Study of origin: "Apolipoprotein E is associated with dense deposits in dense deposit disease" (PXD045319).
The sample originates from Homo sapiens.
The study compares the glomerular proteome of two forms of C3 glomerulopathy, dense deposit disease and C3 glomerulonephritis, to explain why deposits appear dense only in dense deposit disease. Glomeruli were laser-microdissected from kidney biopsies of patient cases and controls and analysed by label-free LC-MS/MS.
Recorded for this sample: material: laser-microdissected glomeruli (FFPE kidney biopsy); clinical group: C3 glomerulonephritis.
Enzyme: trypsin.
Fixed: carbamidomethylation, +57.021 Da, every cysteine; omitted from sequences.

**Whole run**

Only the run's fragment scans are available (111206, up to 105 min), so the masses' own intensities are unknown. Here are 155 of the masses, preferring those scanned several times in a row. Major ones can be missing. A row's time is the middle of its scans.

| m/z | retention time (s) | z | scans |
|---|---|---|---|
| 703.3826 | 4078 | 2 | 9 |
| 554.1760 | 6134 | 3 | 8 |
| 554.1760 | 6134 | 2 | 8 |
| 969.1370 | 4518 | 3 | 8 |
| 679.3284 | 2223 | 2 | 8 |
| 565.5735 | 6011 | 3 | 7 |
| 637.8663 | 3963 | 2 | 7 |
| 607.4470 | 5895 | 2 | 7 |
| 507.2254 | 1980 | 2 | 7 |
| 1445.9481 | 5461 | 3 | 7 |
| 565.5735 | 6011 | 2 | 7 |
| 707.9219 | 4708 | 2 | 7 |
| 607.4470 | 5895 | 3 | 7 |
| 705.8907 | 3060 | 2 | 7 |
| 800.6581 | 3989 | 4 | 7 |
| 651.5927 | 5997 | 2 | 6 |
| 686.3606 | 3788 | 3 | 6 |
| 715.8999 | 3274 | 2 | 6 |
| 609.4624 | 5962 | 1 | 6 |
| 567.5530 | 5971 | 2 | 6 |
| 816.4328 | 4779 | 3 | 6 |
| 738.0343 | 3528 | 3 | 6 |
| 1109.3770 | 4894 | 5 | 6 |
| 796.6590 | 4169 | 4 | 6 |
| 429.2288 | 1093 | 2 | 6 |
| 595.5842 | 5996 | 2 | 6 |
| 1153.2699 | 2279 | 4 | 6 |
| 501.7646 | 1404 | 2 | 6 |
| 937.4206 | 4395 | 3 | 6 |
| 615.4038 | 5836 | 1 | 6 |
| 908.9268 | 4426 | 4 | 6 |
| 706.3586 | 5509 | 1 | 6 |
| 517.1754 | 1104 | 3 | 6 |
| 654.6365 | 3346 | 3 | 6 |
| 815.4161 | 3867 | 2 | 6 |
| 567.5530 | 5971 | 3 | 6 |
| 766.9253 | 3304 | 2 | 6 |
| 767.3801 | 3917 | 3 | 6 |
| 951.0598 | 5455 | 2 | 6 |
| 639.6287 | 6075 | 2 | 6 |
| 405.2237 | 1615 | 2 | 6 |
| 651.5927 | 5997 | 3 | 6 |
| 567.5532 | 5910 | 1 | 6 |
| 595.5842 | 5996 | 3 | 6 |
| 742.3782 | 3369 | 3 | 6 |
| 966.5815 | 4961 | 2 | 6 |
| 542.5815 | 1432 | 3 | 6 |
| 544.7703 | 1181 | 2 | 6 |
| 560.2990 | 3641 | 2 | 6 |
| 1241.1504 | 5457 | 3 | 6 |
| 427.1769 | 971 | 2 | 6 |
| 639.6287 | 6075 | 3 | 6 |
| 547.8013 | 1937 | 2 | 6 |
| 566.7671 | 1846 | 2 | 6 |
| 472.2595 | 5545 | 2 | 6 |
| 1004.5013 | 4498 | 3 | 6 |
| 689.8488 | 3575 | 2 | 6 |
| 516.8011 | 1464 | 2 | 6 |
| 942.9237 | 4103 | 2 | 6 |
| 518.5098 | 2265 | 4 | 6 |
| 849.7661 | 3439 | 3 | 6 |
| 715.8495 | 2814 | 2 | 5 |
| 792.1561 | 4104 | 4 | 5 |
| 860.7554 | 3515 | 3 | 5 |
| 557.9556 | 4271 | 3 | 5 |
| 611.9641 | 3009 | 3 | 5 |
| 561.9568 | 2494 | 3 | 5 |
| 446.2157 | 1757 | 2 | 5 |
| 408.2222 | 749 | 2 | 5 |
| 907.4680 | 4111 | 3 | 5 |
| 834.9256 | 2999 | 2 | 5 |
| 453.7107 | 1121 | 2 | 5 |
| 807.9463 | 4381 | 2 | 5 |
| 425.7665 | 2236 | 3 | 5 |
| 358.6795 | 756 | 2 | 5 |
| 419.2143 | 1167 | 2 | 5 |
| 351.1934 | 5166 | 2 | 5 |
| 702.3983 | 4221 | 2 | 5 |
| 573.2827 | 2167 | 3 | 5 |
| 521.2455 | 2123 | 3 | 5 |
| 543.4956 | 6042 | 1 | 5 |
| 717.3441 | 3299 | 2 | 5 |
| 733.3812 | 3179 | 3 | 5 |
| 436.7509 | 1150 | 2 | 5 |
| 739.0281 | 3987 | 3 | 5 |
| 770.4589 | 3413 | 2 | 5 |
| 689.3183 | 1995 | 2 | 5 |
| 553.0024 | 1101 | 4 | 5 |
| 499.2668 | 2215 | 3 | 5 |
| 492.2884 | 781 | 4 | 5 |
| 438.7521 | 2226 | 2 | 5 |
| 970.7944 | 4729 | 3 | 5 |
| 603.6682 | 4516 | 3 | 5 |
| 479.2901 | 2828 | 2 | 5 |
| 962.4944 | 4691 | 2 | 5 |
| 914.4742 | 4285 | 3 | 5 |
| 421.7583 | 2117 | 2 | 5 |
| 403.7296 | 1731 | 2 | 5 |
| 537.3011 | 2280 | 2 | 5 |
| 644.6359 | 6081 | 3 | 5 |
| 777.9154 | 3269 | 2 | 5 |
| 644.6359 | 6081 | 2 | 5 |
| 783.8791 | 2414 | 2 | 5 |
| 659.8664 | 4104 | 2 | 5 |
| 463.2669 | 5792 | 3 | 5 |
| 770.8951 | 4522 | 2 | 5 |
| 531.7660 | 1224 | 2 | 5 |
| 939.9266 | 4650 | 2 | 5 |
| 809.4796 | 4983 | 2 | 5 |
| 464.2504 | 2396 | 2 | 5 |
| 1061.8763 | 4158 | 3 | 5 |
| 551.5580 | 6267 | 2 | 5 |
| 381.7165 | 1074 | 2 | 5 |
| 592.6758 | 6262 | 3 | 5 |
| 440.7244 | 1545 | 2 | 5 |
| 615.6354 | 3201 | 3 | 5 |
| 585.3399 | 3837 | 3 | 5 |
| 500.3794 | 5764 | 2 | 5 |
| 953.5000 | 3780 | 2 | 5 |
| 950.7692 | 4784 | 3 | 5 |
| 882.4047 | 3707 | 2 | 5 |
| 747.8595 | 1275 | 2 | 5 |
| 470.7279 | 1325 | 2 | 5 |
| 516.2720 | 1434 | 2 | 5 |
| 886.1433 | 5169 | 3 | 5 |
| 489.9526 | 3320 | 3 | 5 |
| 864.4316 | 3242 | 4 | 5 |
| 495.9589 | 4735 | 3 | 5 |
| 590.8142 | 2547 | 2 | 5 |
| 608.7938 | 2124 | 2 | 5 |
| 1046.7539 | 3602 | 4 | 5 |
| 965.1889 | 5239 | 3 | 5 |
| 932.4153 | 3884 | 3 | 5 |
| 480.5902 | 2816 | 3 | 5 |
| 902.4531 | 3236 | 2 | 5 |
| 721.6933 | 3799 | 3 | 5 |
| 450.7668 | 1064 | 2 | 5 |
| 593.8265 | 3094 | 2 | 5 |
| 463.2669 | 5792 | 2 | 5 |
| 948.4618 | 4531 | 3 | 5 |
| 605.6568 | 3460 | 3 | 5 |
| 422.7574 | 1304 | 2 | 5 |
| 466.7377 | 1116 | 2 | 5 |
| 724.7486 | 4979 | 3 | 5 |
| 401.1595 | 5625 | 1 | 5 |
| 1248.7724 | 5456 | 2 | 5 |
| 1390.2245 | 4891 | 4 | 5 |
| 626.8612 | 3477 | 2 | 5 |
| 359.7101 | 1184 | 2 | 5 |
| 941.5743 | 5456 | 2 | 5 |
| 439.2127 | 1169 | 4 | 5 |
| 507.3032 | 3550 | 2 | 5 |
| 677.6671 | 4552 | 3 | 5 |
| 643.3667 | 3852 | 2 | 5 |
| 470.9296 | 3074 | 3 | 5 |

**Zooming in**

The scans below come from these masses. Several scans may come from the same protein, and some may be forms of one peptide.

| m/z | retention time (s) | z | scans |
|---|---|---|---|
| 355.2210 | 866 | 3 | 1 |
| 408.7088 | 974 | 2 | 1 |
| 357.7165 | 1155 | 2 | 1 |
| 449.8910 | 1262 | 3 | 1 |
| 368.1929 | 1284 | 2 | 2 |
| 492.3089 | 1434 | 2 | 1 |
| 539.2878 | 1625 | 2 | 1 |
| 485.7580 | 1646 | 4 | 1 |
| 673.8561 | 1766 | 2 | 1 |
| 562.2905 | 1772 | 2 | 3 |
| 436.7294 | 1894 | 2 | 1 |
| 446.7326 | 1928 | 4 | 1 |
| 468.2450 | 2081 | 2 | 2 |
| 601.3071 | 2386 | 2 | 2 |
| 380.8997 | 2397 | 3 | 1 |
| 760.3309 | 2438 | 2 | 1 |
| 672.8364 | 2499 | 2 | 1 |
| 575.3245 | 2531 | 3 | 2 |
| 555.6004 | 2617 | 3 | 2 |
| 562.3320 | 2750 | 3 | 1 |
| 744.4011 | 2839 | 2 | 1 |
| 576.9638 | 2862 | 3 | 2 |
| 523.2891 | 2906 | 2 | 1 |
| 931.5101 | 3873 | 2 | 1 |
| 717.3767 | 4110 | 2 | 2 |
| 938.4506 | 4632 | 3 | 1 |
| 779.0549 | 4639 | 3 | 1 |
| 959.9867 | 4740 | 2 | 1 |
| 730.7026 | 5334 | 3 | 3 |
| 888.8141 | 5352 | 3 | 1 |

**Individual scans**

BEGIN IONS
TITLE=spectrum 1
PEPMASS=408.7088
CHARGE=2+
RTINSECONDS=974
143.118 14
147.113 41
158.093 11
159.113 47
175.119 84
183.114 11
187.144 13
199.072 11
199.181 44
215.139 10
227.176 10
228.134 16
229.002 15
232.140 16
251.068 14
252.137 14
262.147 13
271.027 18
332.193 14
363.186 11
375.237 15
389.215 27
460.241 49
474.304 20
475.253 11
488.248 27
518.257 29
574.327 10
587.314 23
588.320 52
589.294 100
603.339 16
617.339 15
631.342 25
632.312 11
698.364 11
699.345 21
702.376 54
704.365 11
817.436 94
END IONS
Match: NLESPEK (90%)
What each peak is: 702.38 = y6, 460.24 = y4, 147.11 = y1, 228.13 = b2

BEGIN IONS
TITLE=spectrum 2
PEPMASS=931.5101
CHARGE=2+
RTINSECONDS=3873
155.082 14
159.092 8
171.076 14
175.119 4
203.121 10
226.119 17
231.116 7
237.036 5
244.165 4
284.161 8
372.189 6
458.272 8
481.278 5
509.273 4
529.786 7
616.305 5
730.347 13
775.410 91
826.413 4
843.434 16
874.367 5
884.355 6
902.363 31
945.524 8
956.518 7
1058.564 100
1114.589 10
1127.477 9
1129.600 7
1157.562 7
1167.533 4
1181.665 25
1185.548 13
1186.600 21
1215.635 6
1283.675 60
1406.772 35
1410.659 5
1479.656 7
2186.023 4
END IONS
Match: LEAAAPGAPGGLAGQLEALR (60%) / something else (40%)
What each peak is: 1058.56 = b13-H2O, 1406.77 = y15, 1181.67 = y12, 226.12 = int APG, 175.12 = y1

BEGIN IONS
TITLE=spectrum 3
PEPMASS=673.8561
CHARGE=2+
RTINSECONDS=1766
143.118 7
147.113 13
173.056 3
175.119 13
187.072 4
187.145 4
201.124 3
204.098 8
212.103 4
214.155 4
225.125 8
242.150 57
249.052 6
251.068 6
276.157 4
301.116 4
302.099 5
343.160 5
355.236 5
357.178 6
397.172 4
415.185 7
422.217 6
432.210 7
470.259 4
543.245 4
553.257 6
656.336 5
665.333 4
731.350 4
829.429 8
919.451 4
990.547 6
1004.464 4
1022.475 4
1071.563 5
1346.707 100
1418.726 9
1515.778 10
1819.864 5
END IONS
Match: no confident match

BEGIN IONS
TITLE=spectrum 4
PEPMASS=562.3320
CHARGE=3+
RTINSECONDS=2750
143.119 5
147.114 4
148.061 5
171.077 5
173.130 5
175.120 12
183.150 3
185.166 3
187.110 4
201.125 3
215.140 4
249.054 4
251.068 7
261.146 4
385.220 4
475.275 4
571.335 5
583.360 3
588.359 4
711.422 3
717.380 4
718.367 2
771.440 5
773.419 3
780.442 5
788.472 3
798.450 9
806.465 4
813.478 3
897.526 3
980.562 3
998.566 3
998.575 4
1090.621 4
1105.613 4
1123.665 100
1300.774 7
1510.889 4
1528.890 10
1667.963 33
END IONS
Match: RLDVVAGSVTVLSGRR (99%)
What each peak is: 175.12 = y1, 1528.89 = y15, 798.45 = b8, 1300.77 = y13, 571.34 = y5-NH3, 780.44 = b8-H2O, 475.28 = y4, 1510.89 = b15, 588.36 = y5, 385.22 = b3, 583.36 = b5, 788.47 = y7, 711.42 = b7, 897.53 = b9, 980.56 = b10-H2O, 998.57 = b10

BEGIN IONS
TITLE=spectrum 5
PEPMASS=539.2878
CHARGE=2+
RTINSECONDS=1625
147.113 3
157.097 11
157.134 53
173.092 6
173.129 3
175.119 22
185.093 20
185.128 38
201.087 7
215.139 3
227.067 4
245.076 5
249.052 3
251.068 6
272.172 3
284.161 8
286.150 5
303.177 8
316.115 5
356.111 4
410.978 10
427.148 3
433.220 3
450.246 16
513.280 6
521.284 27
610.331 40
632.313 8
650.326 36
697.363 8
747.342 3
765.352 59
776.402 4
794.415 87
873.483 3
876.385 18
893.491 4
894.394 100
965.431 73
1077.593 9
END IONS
Match: SPVPSPPGSPR (99%)
What each peak is: 794.42 = y8, 610.33 = y6, 175.12 = y1, 185.09 = b2, 157.10 = a2, 697.36 = y7, 284.16 = b3, 513.28 = y5, 776.40 = y8-H2O, 893.49 = y9, 272.17 = y2
Probably co-isolated: LAEDEAFQR/2 at m/z 539.76, with 185.13 = b2, 303.18 = y2, 450.25 = y3, 521.28 = y4, 650.33 = y5, 765.35 = y6, 894.39 = y7, 965.43 = y8

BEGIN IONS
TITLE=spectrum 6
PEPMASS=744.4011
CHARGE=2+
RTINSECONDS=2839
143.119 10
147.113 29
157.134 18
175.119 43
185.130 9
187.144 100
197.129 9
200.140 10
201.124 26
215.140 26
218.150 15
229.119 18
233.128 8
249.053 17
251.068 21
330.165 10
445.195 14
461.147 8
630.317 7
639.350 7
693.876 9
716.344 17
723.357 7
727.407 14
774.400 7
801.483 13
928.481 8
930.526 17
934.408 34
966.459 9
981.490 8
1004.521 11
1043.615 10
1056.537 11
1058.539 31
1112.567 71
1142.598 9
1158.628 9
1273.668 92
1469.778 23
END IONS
Match: TIDDLEEK(+14.02)LAQAK (80%) / TIDDLEE(+14.02)KLAQAK (10%)
Positional isomers that this scan does not fully resolve.
What each peak is for the first candidate: 187.14 = a2, 1273.67 = y11, 147.11 = y1, 215.14 = b2, 201.12 = y2-NH3, 229.12 = int ID, 157.13 = int LA-CO, 930.53 = y8, 218.15 = y2, 445.20 = b4, 801.48 = y7, 330.17 = b3, 200.14 = y2-H2O, 1043.62 = y9, 185.13 = int LA, 197.13 = b2-H2O, 693.88 = y12++, 1142.60 = b10, 1158.63 = y10

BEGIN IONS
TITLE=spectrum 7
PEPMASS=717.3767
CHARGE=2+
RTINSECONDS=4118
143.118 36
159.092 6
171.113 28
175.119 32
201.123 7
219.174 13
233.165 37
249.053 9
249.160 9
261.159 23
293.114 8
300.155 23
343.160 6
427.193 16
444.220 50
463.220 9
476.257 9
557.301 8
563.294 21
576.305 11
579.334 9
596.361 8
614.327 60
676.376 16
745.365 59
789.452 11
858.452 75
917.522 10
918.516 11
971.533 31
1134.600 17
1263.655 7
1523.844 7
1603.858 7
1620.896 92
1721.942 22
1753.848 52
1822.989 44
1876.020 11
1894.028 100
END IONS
Match: AVEYLLMGIPGDR (99%)
What each peak is: 858.45 = y8, 614.33 = y6, 745.37 = y7, 444.22 = y4, 143.12 = a2, 175.12 = y1, 971.53 = y9, 171.11 = b2, 300.16 = b3, 1134.60 = y10, 427.19 = y4-NH3, 576.31 = b5, 463.22 = b4, 293.11 = int EY, 557.30 = y5, 1263.66 = y11

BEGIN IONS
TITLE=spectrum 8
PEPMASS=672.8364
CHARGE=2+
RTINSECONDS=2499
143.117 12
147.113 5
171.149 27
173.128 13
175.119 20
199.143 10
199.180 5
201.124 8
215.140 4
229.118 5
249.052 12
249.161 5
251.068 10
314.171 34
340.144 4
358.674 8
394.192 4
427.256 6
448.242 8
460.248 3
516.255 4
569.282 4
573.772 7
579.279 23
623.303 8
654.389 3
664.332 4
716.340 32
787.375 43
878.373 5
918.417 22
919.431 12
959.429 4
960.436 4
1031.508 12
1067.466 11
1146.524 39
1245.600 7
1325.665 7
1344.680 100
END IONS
Match: VVDLMAHMASK(+14.02)E (75%) / VVDLMAHMASKE(+14.02) (10%) / something else (15%)
Positional isomers that this scan does not fully resolve.
What each peak is for the first candidate: 787.38 = y7, 1146.52 = y10, 314.17 = b3, 716.34 = y6, 171.15 = a2, 579.28 = y5, 918.42 = y8, 1031.51 = y9, 199.14 = b2, 358.67 = y6++, 448.24 = y4, 201.12 = int DL-CO, 623.30 = y11++, 573.77 = y10++, 1245.60 = y11, 427.26 = b4, 229.12 = int DL, 394.19 = y7++, 340.14 = int MAH, 516.26 = y9++

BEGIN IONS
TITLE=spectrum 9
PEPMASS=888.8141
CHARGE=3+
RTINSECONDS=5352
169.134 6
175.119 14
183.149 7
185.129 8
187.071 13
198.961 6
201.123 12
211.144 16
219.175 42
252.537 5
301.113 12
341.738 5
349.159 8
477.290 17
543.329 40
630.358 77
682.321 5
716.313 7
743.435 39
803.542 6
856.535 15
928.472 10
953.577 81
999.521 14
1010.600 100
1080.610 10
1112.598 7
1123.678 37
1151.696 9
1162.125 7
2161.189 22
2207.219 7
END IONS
Match: EVLGLVDMAALENGELGPLLSPGTLR (90%)
What each peak is: 1010.60 = y10, 953.58 = y9, 630.36 = y6, 543.33 = y5, 743.44 = y7, 1123.68 = y11, 477.29 = y9++, 211.14 = int PL, 856.54 = y8, 999.52 = b10, 175.12 = y1, 187.07 = int GE, 301.11 = int ENG, 201.12 = a2, 928.47 = b9, 185.13 = int AL, 1112.60 = b11, 1162.13 = y23++, 183.15 = int PL-CO

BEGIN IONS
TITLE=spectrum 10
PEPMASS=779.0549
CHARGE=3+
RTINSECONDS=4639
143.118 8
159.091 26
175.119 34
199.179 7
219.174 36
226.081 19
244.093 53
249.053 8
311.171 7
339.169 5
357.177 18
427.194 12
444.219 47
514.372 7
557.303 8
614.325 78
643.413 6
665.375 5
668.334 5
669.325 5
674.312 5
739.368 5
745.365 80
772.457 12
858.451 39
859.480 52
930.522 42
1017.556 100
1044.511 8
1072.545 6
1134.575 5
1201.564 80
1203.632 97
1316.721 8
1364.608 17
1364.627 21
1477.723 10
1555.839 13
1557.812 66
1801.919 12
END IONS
Relative to scan 7, the neutral mass is about 901.40 Da heavier. Shared peaks include scan 7's y1, y4, y5, y6, y7 and y8. Shifted by that mass: scan 7's b3 to 1201.56 (b11 here), b4 to 1364.63 (b12 here), b5 to 1477.72 (b13 here).
Match: ASFNNPDRAVEYLLMGIPGDR (90%)
What each peak is: 745.37 = y7, 1201.56 = b11, 614.33 = y6, 444.22 = y4, 858.45 = y8, 175.12 = y1, 1364.63 = b12, 427.19 = y4-NH3, 1801.92 = y16, 1477.72 = b13, 557.30 = y5, 668.33 = int PDRAVE, 674.31 = b12-NH3++, 739.37 = b13++

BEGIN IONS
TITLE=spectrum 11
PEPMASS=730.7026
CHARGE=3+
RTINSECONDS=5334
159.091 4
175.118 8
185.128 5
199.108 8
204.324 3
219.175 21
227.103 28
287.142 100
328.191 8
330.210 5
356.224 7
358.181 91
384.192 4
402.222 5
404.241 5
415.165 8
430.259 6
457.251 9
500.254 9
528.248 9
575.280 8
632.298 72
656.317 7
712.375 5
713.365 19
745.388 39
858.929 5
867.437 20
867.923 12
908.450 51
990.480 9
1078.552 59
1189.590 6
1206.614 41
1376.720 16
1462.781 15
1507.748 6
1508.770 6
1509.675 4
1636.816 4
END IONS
Match: (+42.01)-MLAVPEMGLQGLYIGSSPER (99%)
What each peak is: 287.14 = b2, 358.18 = b3, 632.30 = y6, 1078.55 = y10, 908.45 = y8, 1206.61 = y11, 745.39 = y7, 227.10 = int PE, 867.44 = y16++, 1376.72 = y13, 528.25 = int PEMGL, 457.25 = b4, 199.11 = int PE-CO, 415.17 = int PEMG, 175.12 = y1, 575.28 = y5, 1507.75 = y14, 1189.59 = y11-NH3, 858.93 = y16-NH3++, 185.13 = int LA, 384.19 = y3-NH3, 1636.82 = y15

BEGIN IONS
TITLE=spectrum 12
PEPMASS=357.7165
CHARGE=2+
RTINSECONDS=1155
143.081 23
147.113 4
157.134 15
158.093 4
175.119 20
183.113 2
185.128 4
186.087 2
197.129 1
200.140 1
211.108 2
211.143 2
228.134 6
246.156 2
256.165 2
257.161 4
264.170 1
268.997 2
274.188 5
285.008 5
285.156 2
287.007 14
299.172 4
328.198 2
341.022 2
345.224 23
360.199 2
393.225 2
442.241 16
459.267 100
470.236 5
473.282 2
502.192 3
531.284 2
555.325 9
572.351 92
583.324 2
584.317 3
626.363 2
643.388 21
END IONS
Match: AALNAVR (99%)
What each peak is: 459.27 = y4, 572.35 = y5, 345.22 = y3, 143.08 = b2, 643.39 = y6, 175.12 = y1, 442.24 = y4-NH3, 157.13 = int AL-CO, 555.33 = y5-NH3, 228.13 = int LN, 274.19 = y2, 299.17 = int ALN, 185.13 = int AL, 158.09 = y1-NH3, 257.16 = y2-NH3, 256.17 = b3, 328.20 = y3-NH3, 285.16 = int NAV, 186.09 = int NA, 626.36 = y6-NH3, 200.14 = int LN-CO

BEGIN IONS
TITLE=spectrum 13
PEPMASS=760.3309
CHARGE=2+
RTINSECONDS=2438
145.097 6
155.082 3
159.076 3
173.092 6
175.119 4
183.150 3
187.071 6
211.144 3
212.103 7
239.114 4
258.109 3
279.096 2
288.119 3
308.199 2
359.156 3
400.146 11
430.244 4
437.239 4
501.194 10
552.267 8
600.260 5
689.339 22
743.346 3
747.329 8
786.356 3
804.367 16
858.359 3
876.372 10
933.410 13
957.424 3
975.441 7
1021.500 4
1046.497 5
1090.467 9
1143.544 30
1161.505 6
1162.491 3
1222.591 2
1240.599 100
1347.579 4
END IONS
Match: ATGEADVEFVTHED (99%)
What each peak is: 400.15 = y3, 876.37 = y7, 501.19 = y4, 1090.47 = y9, 747.33 = y6, 212.10 = b3-H2O, 975.44 = y8, 1161.51 = y10, 145.10 = a2, 173.09 = b2, 600.26 = y5, 1347.58 = y12, 359.16 = b4, 258.11 = int GEA, 288.12 = int TGE, 858.36 = y7-H2O, 155.08 = b2-H2O, 957.42 = y8-H2O

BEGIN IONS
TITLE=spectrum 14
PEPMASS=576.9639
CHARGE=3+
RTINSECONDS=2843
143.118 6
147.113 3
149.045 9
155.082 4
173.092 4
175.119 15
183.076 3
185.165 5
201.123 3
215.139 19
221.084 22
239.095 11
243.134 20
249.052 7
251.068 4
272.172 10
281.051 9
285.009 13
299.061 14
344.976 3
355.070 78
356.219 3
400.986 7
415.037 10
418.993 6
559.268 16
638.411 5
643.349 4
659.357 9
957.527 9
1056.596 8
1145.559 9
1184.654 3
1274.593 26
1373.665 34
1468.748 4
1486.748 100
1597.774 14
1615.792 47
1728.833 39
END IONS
Match: IQ(+0.98)LVEEELDRAQER (95%)
What each peak is: 1486.75 = y12, 1615.79 = y13, 1373.67 = y11, 1274.59 = y10, 243.13 = b2, 215.14 = a2, 175.12 = y1, 1597.77 = y13-H2O, 659.36 = y5, 1145.56 = y9, 1468.75 = y12-H2O, 356.22 = b3

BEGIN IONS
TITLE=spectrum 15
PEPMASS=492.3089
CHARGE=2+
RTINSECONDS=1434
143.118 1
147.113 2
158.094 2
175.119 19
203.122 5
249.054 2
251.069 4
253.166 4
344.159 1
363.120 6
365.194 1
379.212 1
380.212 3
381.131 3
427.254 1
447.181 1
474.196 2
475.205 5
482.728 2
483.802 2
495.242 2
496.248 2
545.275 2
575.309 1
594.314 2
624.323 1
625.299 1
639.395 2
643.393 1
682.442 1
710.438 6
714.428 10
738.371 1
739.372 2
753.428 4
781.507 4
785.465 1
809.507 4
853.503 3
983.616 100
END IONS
Match: IRAALNAVR (99%)
What each peak is: 983.62 = precursor, 175.12 = y1, 714.43 = y7, 710.44 = b7, 781.51 = a8, 253.17 = b2-NH3, 809.51 = b8, 853.50 = y8-NH3, 483.80 = precursor-NH3++, 158.09 = y1-NH3, 639.40 = b6, 643.39 = y6, 427.25 = y8-NH3++, 682.44 = a7

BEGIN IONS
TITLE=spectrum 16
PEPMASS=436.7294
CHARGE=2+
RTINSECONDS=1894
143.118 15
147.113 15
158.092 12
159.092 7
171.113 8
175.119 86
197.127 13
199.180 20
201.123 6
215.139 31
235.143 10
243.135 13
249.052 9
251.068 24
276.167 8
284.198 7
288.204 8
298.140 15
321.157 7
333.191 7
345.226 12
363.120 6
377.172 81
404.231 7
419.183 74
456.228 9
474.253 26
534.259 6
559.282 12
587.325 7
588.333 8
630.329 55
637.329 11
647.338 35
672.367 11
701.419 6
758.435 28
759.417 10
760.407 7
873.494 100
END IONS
Match: LEPEAWK (90%)
What each peak is: 630.33 = y5, 215.14 = a2, 147.11 = y1, 243.14 = b2, 404.23 = y3, 333.19 = y2, 159.09 = imm(W)

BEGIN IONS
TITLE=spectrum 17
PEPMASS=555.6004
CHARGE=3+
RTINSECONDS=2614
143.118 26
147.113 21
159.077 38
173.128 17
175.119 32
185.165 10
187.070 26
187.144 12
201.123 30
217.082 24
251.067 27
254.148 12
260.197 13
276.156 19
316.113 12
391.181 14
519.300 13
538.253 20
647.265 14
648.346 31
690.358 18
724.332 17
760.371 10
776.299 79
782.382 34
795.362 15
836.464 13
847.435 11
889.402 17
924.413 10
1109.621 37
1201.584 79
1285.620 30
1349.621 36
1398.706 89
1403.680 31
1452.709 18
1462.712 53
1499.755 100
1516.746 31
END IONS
Match: DEEK(+14.02)MELQEMQLK (55%) / DEE(+14.02)KMELQEMQLK (10%) / DEE(+14.02)KMEIQEMQLK (10%) / DE(+14.02)EKMELQEMQLK (10%) / something else (15%)
What each peak is for the first candidate: 776.30 = b6, 648.35 = y5, 1403.68 = y11-NH3, 217.08 = a2, 147.11 = y1, 889.40 = b7, 647.27 = b5, 519.30 = y4, 260.20 = y2

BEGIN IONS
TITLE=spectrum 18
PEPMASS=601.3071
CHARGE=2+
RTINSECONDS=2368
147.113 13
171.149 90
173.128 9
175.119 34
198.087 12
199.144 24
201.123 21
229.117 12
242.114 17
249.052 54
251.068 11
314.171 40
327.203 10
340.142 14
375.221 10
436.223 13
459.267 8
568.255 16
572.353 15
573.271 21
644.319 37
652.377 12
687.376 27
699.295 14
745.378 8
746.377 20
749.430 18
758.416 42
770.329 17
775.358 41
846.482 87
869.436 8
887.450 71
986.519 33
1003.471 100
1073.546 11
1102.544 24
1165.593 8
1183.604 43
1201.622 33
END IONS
Match: VVDLMAHMASK (99%)
What each peak is: 1003.47 = y9, 171.15 = a2, 775.36 = y7, 314.17 = b3, 644.32 = y6, 199.14 = b2, 1102.54 = y10, 340.14 = int MAH, 436.22 = y4, 147.11 = y1

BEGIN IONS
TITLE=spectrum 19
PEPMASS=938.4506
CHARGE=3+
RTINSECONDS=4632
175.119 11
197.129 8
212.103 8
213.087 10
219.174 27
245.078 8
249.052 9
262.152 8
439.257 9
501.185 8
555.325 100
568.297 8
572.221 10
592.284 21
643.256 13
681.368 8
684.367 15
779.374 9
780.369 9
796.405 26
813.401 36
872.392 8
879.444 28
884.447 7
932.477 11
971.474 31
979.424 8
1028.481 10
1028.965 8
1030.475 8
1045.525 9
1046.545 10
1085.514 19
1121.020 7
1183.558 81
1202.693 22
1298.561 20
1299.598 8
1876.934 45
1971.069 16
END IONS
Match: LDDYLNTPLLDEIDPDSAEEPPVSR (90%)
What each peak is: 555.33 = y5, 1183.56 = y11, 813.40 = y7, 971.47 = y9, 592.28 = y11++, 684.37 = y6, 175.12 = y1, 1028.48 = b9-NH3, 213.09 = int DP, 439.26 = int PLLD, 1045.53 = b9, 568.30 = int PLLDE, 197.13 = int PV, 245.08 = int DE, 262.15 = y2, 884.45 = y8

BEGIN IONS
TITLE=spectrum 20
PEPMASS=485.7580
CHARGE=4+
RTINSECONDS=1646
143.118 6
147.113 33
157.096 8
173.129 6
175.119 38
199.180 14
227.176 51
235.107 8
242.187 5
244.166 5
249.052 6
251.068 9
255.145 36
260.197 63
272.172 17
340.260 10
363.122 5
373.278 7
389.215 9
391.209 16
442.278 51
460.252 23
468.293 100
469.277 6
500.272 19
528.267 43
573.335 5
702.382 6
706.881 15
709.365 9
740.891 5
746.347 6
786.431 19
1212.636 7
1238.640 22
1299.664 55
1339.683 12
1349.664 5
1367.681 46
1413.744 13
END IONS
Match: RYAHLSARPADEIAVDR (99%)
What each peak is: 1299.66 = y12, 1367.68 = b12, 528.27 = b4, 175.12 = y1, 460.25 = y4, 1238.64 = b11, 500.27 = a4, 391.21 = b3, 706.88 = y13++, 1339.68 = a12, 389.22 = y3, 1212.64 = y11, 702.38 = y6, 740.89 = b13++, 573.34 = y5, 1349.66 = b12-H2O

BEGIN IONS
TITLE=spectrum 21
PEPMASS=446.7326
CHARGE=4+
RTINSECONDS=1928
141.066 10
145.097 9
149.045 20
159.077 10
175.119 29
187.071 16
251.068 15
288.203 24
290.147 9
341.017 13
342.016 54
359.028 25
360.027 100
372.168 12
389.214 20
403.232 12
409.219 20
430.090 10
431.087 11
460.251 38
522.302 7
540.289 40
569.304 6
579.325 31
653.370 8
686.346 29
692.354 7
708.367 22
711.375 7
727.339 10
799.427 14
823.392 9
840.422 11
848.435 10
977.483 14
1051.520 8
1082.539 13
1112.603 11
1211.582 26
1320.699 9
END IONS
Against scan 20, this peptide measures about 156.10 Da lighter. The peaks in common include scan 20's y1, y3 and y4. Shifted by that mass: that scan's b4 to 372.17 (b3 here), b11 to 1082.54 (b10 here), b12 to 1211.58 (b11 here).
Match: YAHLSARPADEIAVDR (99%)
What each peak is: 460.25 = y4, 175.12 = y1, 1211.58 = b11, 409.22 = int AHLS, 389.21 = y3, 799.43 = b7, 1082.54 = b10, 372.17 = b3, 290.15 = y2
Probably co-isolated: RTLEGELHDLR/3 at m/z 446.91, with 288.20 = y2, 403.23 = y3, 540.29 = y4, 653.37 = y5, 686.35 = b6, 1051.52 = b9

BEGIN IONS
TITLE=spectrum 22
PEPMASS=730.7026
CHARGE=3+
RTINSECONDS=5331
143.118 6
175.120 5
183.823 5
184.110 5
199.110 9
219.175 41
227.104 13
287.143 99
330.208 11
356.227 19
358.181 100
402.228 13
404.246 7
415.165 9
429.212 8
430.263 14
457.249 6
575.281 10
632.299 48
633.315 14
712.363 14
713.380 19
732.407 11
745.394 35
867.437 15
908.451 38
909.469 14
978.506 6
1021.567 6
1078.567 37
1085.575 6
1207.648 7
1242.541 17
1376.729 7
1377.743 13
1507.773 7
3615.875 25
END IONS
Same precursor as scan 11 and at about the same time. The peaks in common include scan 11's y5, y6, y7, y8, y10, y13, y14 and y16++.
Match: (+42.01)-MLAVPEMGLQGLYIGSSPER (99%)
What each peak is: 358.18 = b3, 287.14 = b2, 632.30 = y6, 908.45 = y8, 1078.57 = y10, 745.39 = y7, 867.44 = y16++, 227.10 = int PE, 575.28 = y5, 415.17 = int PEMG, 199.11 = int PE-CO, 1376.73 = y13, 1507.77 = y14, 457.25 = b4, 175.12 = y1

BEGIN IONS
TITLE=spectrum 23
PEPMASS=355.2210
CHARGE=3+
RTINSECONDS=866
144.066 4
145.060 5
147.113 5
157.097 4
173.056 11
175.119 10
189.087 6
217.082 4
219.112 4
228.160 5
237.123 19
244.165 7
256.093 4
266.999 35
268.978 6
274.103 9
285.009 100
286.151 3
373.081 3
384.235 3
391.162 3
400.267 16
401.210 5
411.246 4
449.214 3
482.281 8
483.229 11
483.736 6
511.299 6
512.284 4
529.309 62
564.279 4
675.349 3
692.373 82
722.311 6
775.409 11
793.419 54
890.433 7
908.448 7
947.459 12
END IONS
Match: VRQVVAHVR (90%)
What each peak is: 175.12 = y1, 482.28 = y4, 411.25 = y3, 384.24 = b3
Probably co-isolated: VGDTYERPK/3 at m/z 355.52, with 147.11 = y1, 157.10 = b2, 244.17 = y2, 400.27 = y3, 529.31 = y4, 692.37 = y5, 793.42 = y6, 908.45 = y7

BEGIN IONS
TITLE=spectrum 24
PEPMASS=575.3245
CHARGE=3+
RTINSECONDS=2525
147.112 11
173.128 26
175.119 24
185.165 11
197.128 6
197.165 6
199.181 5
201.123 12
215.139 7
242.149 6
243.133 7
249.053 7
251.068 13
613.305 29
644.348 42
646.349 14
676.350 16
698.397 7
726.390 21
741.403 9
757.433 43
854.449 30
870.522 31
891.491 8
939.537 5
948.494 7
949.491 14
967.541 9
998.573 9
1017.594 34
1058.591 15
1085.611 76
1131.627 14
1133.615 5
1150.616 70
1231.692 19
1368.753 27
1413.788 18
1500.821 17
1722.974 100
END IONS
Match: ARQEQLQLINNQLR (99%)
What each peak is: 757.43 = y6, 644.35 = y5, 870.52 = y7, 854.45 = b7, 613.31 = b5, 1368.75 = y11, 175.12 = y1, 726.39 = b6, 998.57 = y8, 967.54 = b8, 698.40 = a6, 939.54 = a8

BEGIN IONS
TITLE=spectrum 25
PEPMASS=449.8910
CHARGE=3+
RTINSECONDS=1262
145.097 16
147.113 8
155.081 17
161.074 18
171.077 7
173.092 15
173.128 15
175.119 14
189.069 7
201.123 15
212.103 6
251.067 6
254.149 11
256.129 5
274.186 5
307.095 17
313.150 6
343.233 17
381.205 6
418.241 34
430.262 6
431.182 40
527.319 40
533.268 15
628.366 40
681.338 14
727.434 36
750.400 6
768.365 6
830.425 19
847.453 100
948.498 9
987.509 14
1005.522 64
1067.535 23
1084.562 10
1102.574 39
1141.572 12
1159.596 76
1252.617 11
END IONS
Match: GMGPGTPAGYGR(+14.02)GR (80%) / something else (20%)
What each peak is: 847.45 = y8, 1159.60 = y12, 1005.52 = y10, 1102.57 = y11, 830.43 = y8-NH3, 161.07 = a2, 155.08 = int GP, 175.12 = y1, 987.51 = y10-H2O, 1084.56 = y11-H2O, 948.50 = y9, 189.07 = b2, 313.15 = int GPGT, 212.10 = int GPG, 750.40 = y7, 256.13 = int PGT

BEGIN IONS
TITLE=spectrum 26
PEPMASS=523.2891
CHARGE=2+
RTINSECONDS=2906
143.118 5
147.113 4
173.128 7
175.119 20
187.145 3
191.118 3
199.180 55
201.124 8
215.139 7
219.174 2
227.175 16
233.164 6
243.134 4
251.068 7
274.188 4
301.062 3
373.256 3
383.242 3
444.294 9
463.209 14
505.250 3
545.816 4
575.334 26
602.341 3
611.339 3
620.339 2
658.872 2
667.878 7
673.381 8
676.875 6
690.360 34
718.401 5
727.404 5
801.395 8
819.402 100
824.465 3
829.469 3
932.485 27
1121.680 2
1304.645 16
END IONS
Match: LLEDMAVVR (99%)
What each peak is: 819.40 = y7, 199.18 = a2, 690.36 = y6, 932.49 = y8, 575.33 = y5, 175.12 = y1, 227.18 = b2, 444.29 = y4, 801.40 = y7-H2O, 215.14 = int LE-CO, 243.13 = int LE, 274.19 = y2, 373.26 = y3

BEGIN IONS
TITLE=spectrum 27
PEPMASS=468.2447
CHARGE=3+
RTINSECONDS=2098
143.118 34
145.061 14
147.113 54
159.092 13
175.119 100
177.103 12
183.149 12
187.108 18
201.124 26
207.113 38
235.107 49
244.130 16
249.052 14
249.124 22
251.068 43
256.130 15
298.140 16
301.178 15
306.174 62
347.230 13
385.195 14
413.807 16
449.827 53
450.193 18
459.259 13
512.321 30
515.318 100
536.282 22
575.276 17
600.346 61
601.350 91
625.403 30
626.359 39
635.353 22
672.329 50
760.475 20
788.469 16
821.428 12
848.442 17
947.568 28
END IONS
Match: no peptide assigned

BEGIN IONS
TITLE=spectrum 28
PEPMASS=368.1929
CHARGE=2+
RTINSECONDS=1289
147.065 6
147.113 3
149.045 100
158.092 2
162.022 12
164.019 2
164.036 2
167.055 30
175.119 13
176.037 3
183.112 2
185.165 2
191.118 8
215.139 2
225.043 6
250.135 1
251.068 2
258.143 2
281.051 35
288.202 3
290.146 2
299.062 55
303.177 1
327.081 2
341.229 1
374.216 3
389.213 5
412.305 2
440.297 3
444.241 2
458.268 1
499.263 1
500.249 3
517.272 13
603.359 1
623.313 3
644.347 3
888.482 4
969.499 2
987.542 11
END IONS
Match: AFAVDGR (85%) / something else (15%)
What each peak is: 175.12 = y1, 517.27 = y5, 191.12 = a2, 389.21 = b4, 500.25 = y5-NH3, 158.09 = y1-NH3, 290.15 = b3, 250.14 = y5-H2O++, 499.26 = y5-H2O
Probably co-isolated: RLAVYQAGAR/3 at m/z 368.88, with 303.18 = y3, 341.23 = b3, 374.22 = y4, 440.30 = b4, 603.36 = b5

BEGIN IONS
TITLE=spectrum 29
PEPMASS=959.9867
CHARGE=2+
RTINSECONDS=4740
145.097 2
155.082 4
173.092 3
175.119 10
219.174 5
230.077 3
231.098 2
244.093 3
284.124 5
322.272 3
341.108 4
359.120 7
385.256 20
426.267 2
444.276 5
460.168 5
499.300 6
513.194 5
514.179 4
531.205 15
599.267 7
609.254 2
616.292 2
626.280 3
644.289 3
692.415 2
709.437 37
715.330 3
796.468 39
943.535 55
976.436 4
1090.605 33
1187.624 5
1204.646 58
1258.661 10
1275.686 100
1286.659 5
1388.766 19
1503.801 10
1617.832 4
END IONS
Match: ATENDIANFFSPLNPIR (99%)
What each peak is: 1275.69 = y11, 1204.65 = y10, 943.54 = y8, 796.47 = y7, 709.44 = y6, 1090.61 = y9, 385.26 = y3, 1388.77 = y12, 531.21 = b5, 175.12 = y1, 1258.66 = y11-NH3, 1503.80 = y13, 359.12 = int END, 499.30 = y4, 460.17 = int TEND, 1187.62 = y10-NH3, 284.12 = b3-H2O, 513.19 = b5-H2O, 514.18 = b5-NH3, 1617.83 = y14, 341.11 = int END-H2O, 976.44 = b9, 155.08 = b2-H2O, 626.28 = b6-H2O, 644.29 = b6, 173.09 = b2, 230.08 = int ND, 244.09 = int EN, 715.33 = b7, 145.10 = a2, 692.42 = y6-NH3, 231.10 = int TE, 616.29 = a6

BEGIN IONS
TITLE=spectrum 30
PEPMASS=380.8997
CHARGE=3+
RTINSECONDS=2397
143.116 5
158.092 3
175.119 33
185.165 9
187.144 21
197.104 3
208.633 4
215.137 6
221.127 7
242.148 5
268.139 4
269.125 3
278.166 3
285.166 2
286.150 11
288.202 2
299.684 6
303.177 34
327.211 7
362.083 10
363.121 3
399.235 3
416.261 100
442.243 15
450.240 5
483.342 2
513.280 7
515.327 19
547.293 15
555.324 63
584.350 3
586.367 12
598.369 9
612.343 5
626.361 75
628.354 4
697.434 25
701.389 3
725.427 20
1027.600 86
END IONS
Match: LGRLDAVLQR (99%)
What each peak is: 416.26 = y3, 1027.60 = y9, 626.36 = b6, 555.32 = b5, 303.18 = y2, 175.12 = y1, 697.43 = a7, 725.43 = b7, 515.33 = y4, 442.24 = int GRLD, 586.37 = y5, 286.15 = y2-NH3, 598.37 = a6, 327.21 = b3, 242.15 = int LQ, 143.12 = a2, 208.63 = y3++, 399.24 = y3-NH3, 158.09 = y1-NH3, 278.17 = b5++, 701.39 = y6, 285.17 = y2-H2O

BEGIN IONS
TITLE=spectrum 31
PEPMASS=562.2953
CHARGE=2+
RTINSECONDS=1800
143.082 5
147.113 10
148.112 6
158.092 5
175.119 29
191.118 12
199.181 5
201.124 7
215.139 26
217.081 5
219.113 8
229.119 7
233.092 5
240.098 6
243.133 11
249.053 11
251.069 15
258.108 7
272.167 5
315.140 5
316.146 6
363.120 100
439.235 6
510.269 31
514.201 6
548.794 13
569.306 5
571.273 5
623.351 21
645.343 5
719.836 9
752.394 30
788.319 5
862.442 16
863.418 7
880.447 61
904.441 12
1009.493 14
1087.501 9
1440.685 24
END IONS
Match: unidentified
Part of the spectrum fits: LEQEIATYR/2 at m/z 561.79, with 175.12 = y1, 243.13 = b2, 510.27 = y4, 623.35 = y5, 752.39 = y6, 880.45 = y7, 1009.49 = y8

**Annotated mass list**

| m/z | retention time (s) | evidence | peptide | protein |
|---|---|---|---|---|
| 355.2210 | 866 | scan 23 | VRQVVAHVR | PML |
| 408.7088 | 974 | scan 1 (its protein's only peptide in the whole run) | NLESPEK | CHML (rests on one peptide) |
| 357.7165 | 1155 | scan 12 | AALNAVR | NHERF1 |
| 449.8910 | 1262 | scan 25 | GMGPGTPAGYGR(+14.02)GR (uncertain) | SFPQ, if the peptide is right |
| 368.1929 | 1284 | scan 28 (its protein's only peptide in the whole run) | AFAVDGR | C8orf58 (rests on one peptide) |
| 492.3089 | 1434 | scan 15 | IRAALNAVR | NHERF1 |
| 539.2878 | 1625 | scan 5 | SPVPSPPGSPR | HSPA12B |
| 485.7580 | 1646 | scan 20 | RYAHLSARPADEIAVDR | FSCN1 |
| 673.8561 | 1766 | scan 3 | unassigned | - |
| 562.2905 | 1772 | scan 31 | unassigned | - |
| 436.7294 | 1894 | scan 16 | LEPEAWK | PITPNA (or a close relative) |
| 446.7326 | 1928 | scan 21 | YAHLSARPADEIAVDR | FSCN1 |
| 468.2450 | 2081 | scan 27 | unassigned | - |
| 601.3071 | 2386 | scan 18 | VVDLMAHMASK | GAPDH |
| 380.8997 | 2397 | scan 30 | LGRLDAVLQR | PML |
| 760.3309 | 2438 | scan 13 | ATGEADVEFVTHED | HNRNPH3 |
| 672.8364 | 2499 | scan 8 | VVDLMAHMASK(+14.02)E (site uncertain) | GAPDH |
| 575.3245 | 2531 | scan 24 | ARQEQLQLINNQLR | LIMCH1 |
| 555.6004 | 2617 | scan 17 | DEEK(+14.02)MELQEMQLK (uncertain) | TPM4 (or a close relative), if the peptide is right |
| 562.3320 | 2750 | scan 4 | RLDVVAGSVTVLSGRR | EMILIN1 |
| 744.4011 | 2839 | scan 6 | TIDDLEEK(+14.02)LAQAK (site uncertain) | TPM4 |
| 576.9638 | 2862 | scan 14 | IQ(+0.98)LVEEELDRAQER | TPM4 (or a close relative) |
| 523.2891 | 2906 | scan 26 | LLEDMAVVR | EXOC3L2 |
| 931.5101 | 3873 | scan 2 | LEAAAPGAPGGLAGQLEALR (uncertain) | EXOC3L2, if the peptide is right |
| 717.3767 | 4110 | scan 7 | AVEYLLMGIPGDR | RAD23B |
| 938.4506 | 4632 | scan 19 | LDDYLNTPLLDEIDPDSAEEPPVSR | CLIC2 |
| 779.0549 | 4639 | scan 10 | ASFNNPDRAVEYLLMGIPGDR | RAD23B |
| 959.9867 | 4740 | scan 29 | ATENDIANFFSPLNPIR | HNRNPH3 |
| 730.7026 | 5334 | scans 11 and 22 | (+42.01)-MLAVPEMGLQGLYIGSSPER | HSPA12B |
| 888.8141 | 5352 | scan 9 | EVLGLVDMAALENGELGPLLSPGTLR | EXOC3L2 |

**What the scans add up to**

- Scans 5, 11 and 22: 2 peptides of Heat shock 70 kDa protein 12B (HSPA12B, Q96MM6). These scans cover residues 1-31 of its 686 residues.
- Scans 6 and 14: 2 peptides of Tropomyosin alpha-4 chain (TPM4, P67936). These scans cover residues 56-69 and 216-228 of its 248 residues. 1 of the peptides could also come from a close relative. Scan 17 may belong here too.
- Scans 7 and 10: 2 peptides of UV excision repair protein RAD23 homolog B (RAD23B, P54727). These scans cover residues 213-233 of its 409 residues.
- Scans 8 and 18: 2 peptides of Glyceraldehyde-3-phosphate dehydrogenase (GAPDH, P04406). These scans cover residues 324-335 of its 335 residues.
- Scans 9 and 26: 2 peptides of Exocyst complex component 3-like protein 2 (EXOC3L2, Q2M3D2). These scans cover residues 323-331 and 387-412 of its 802 residues. Scan 2 may belong here too.
- Scans 12 and 15: 2 peptides of Na(+)/H(+) exchange regulatory cofactor NHE-RF1 (NHERF1, O14745). These scans cover residues 79-87 of its 358 residues.
- Scans 13 and 29: 2 peptides of Heterogeneous nuclear ribonucleoprotein H3 (HNRNPH3, P31942). These scans cover residues 206-222 and 233-246 of its 346 residues.
- Scans 20 and 21: 2 peptides of Fascin (FSCN1, Q16658). These scans cover residues 151-167 of its 493 residues.
- Scans 23 and 30: 2 peptides of Protein PML (PML, P29590). These scans cover residues 283-291 and 316-325 of its 882 residues.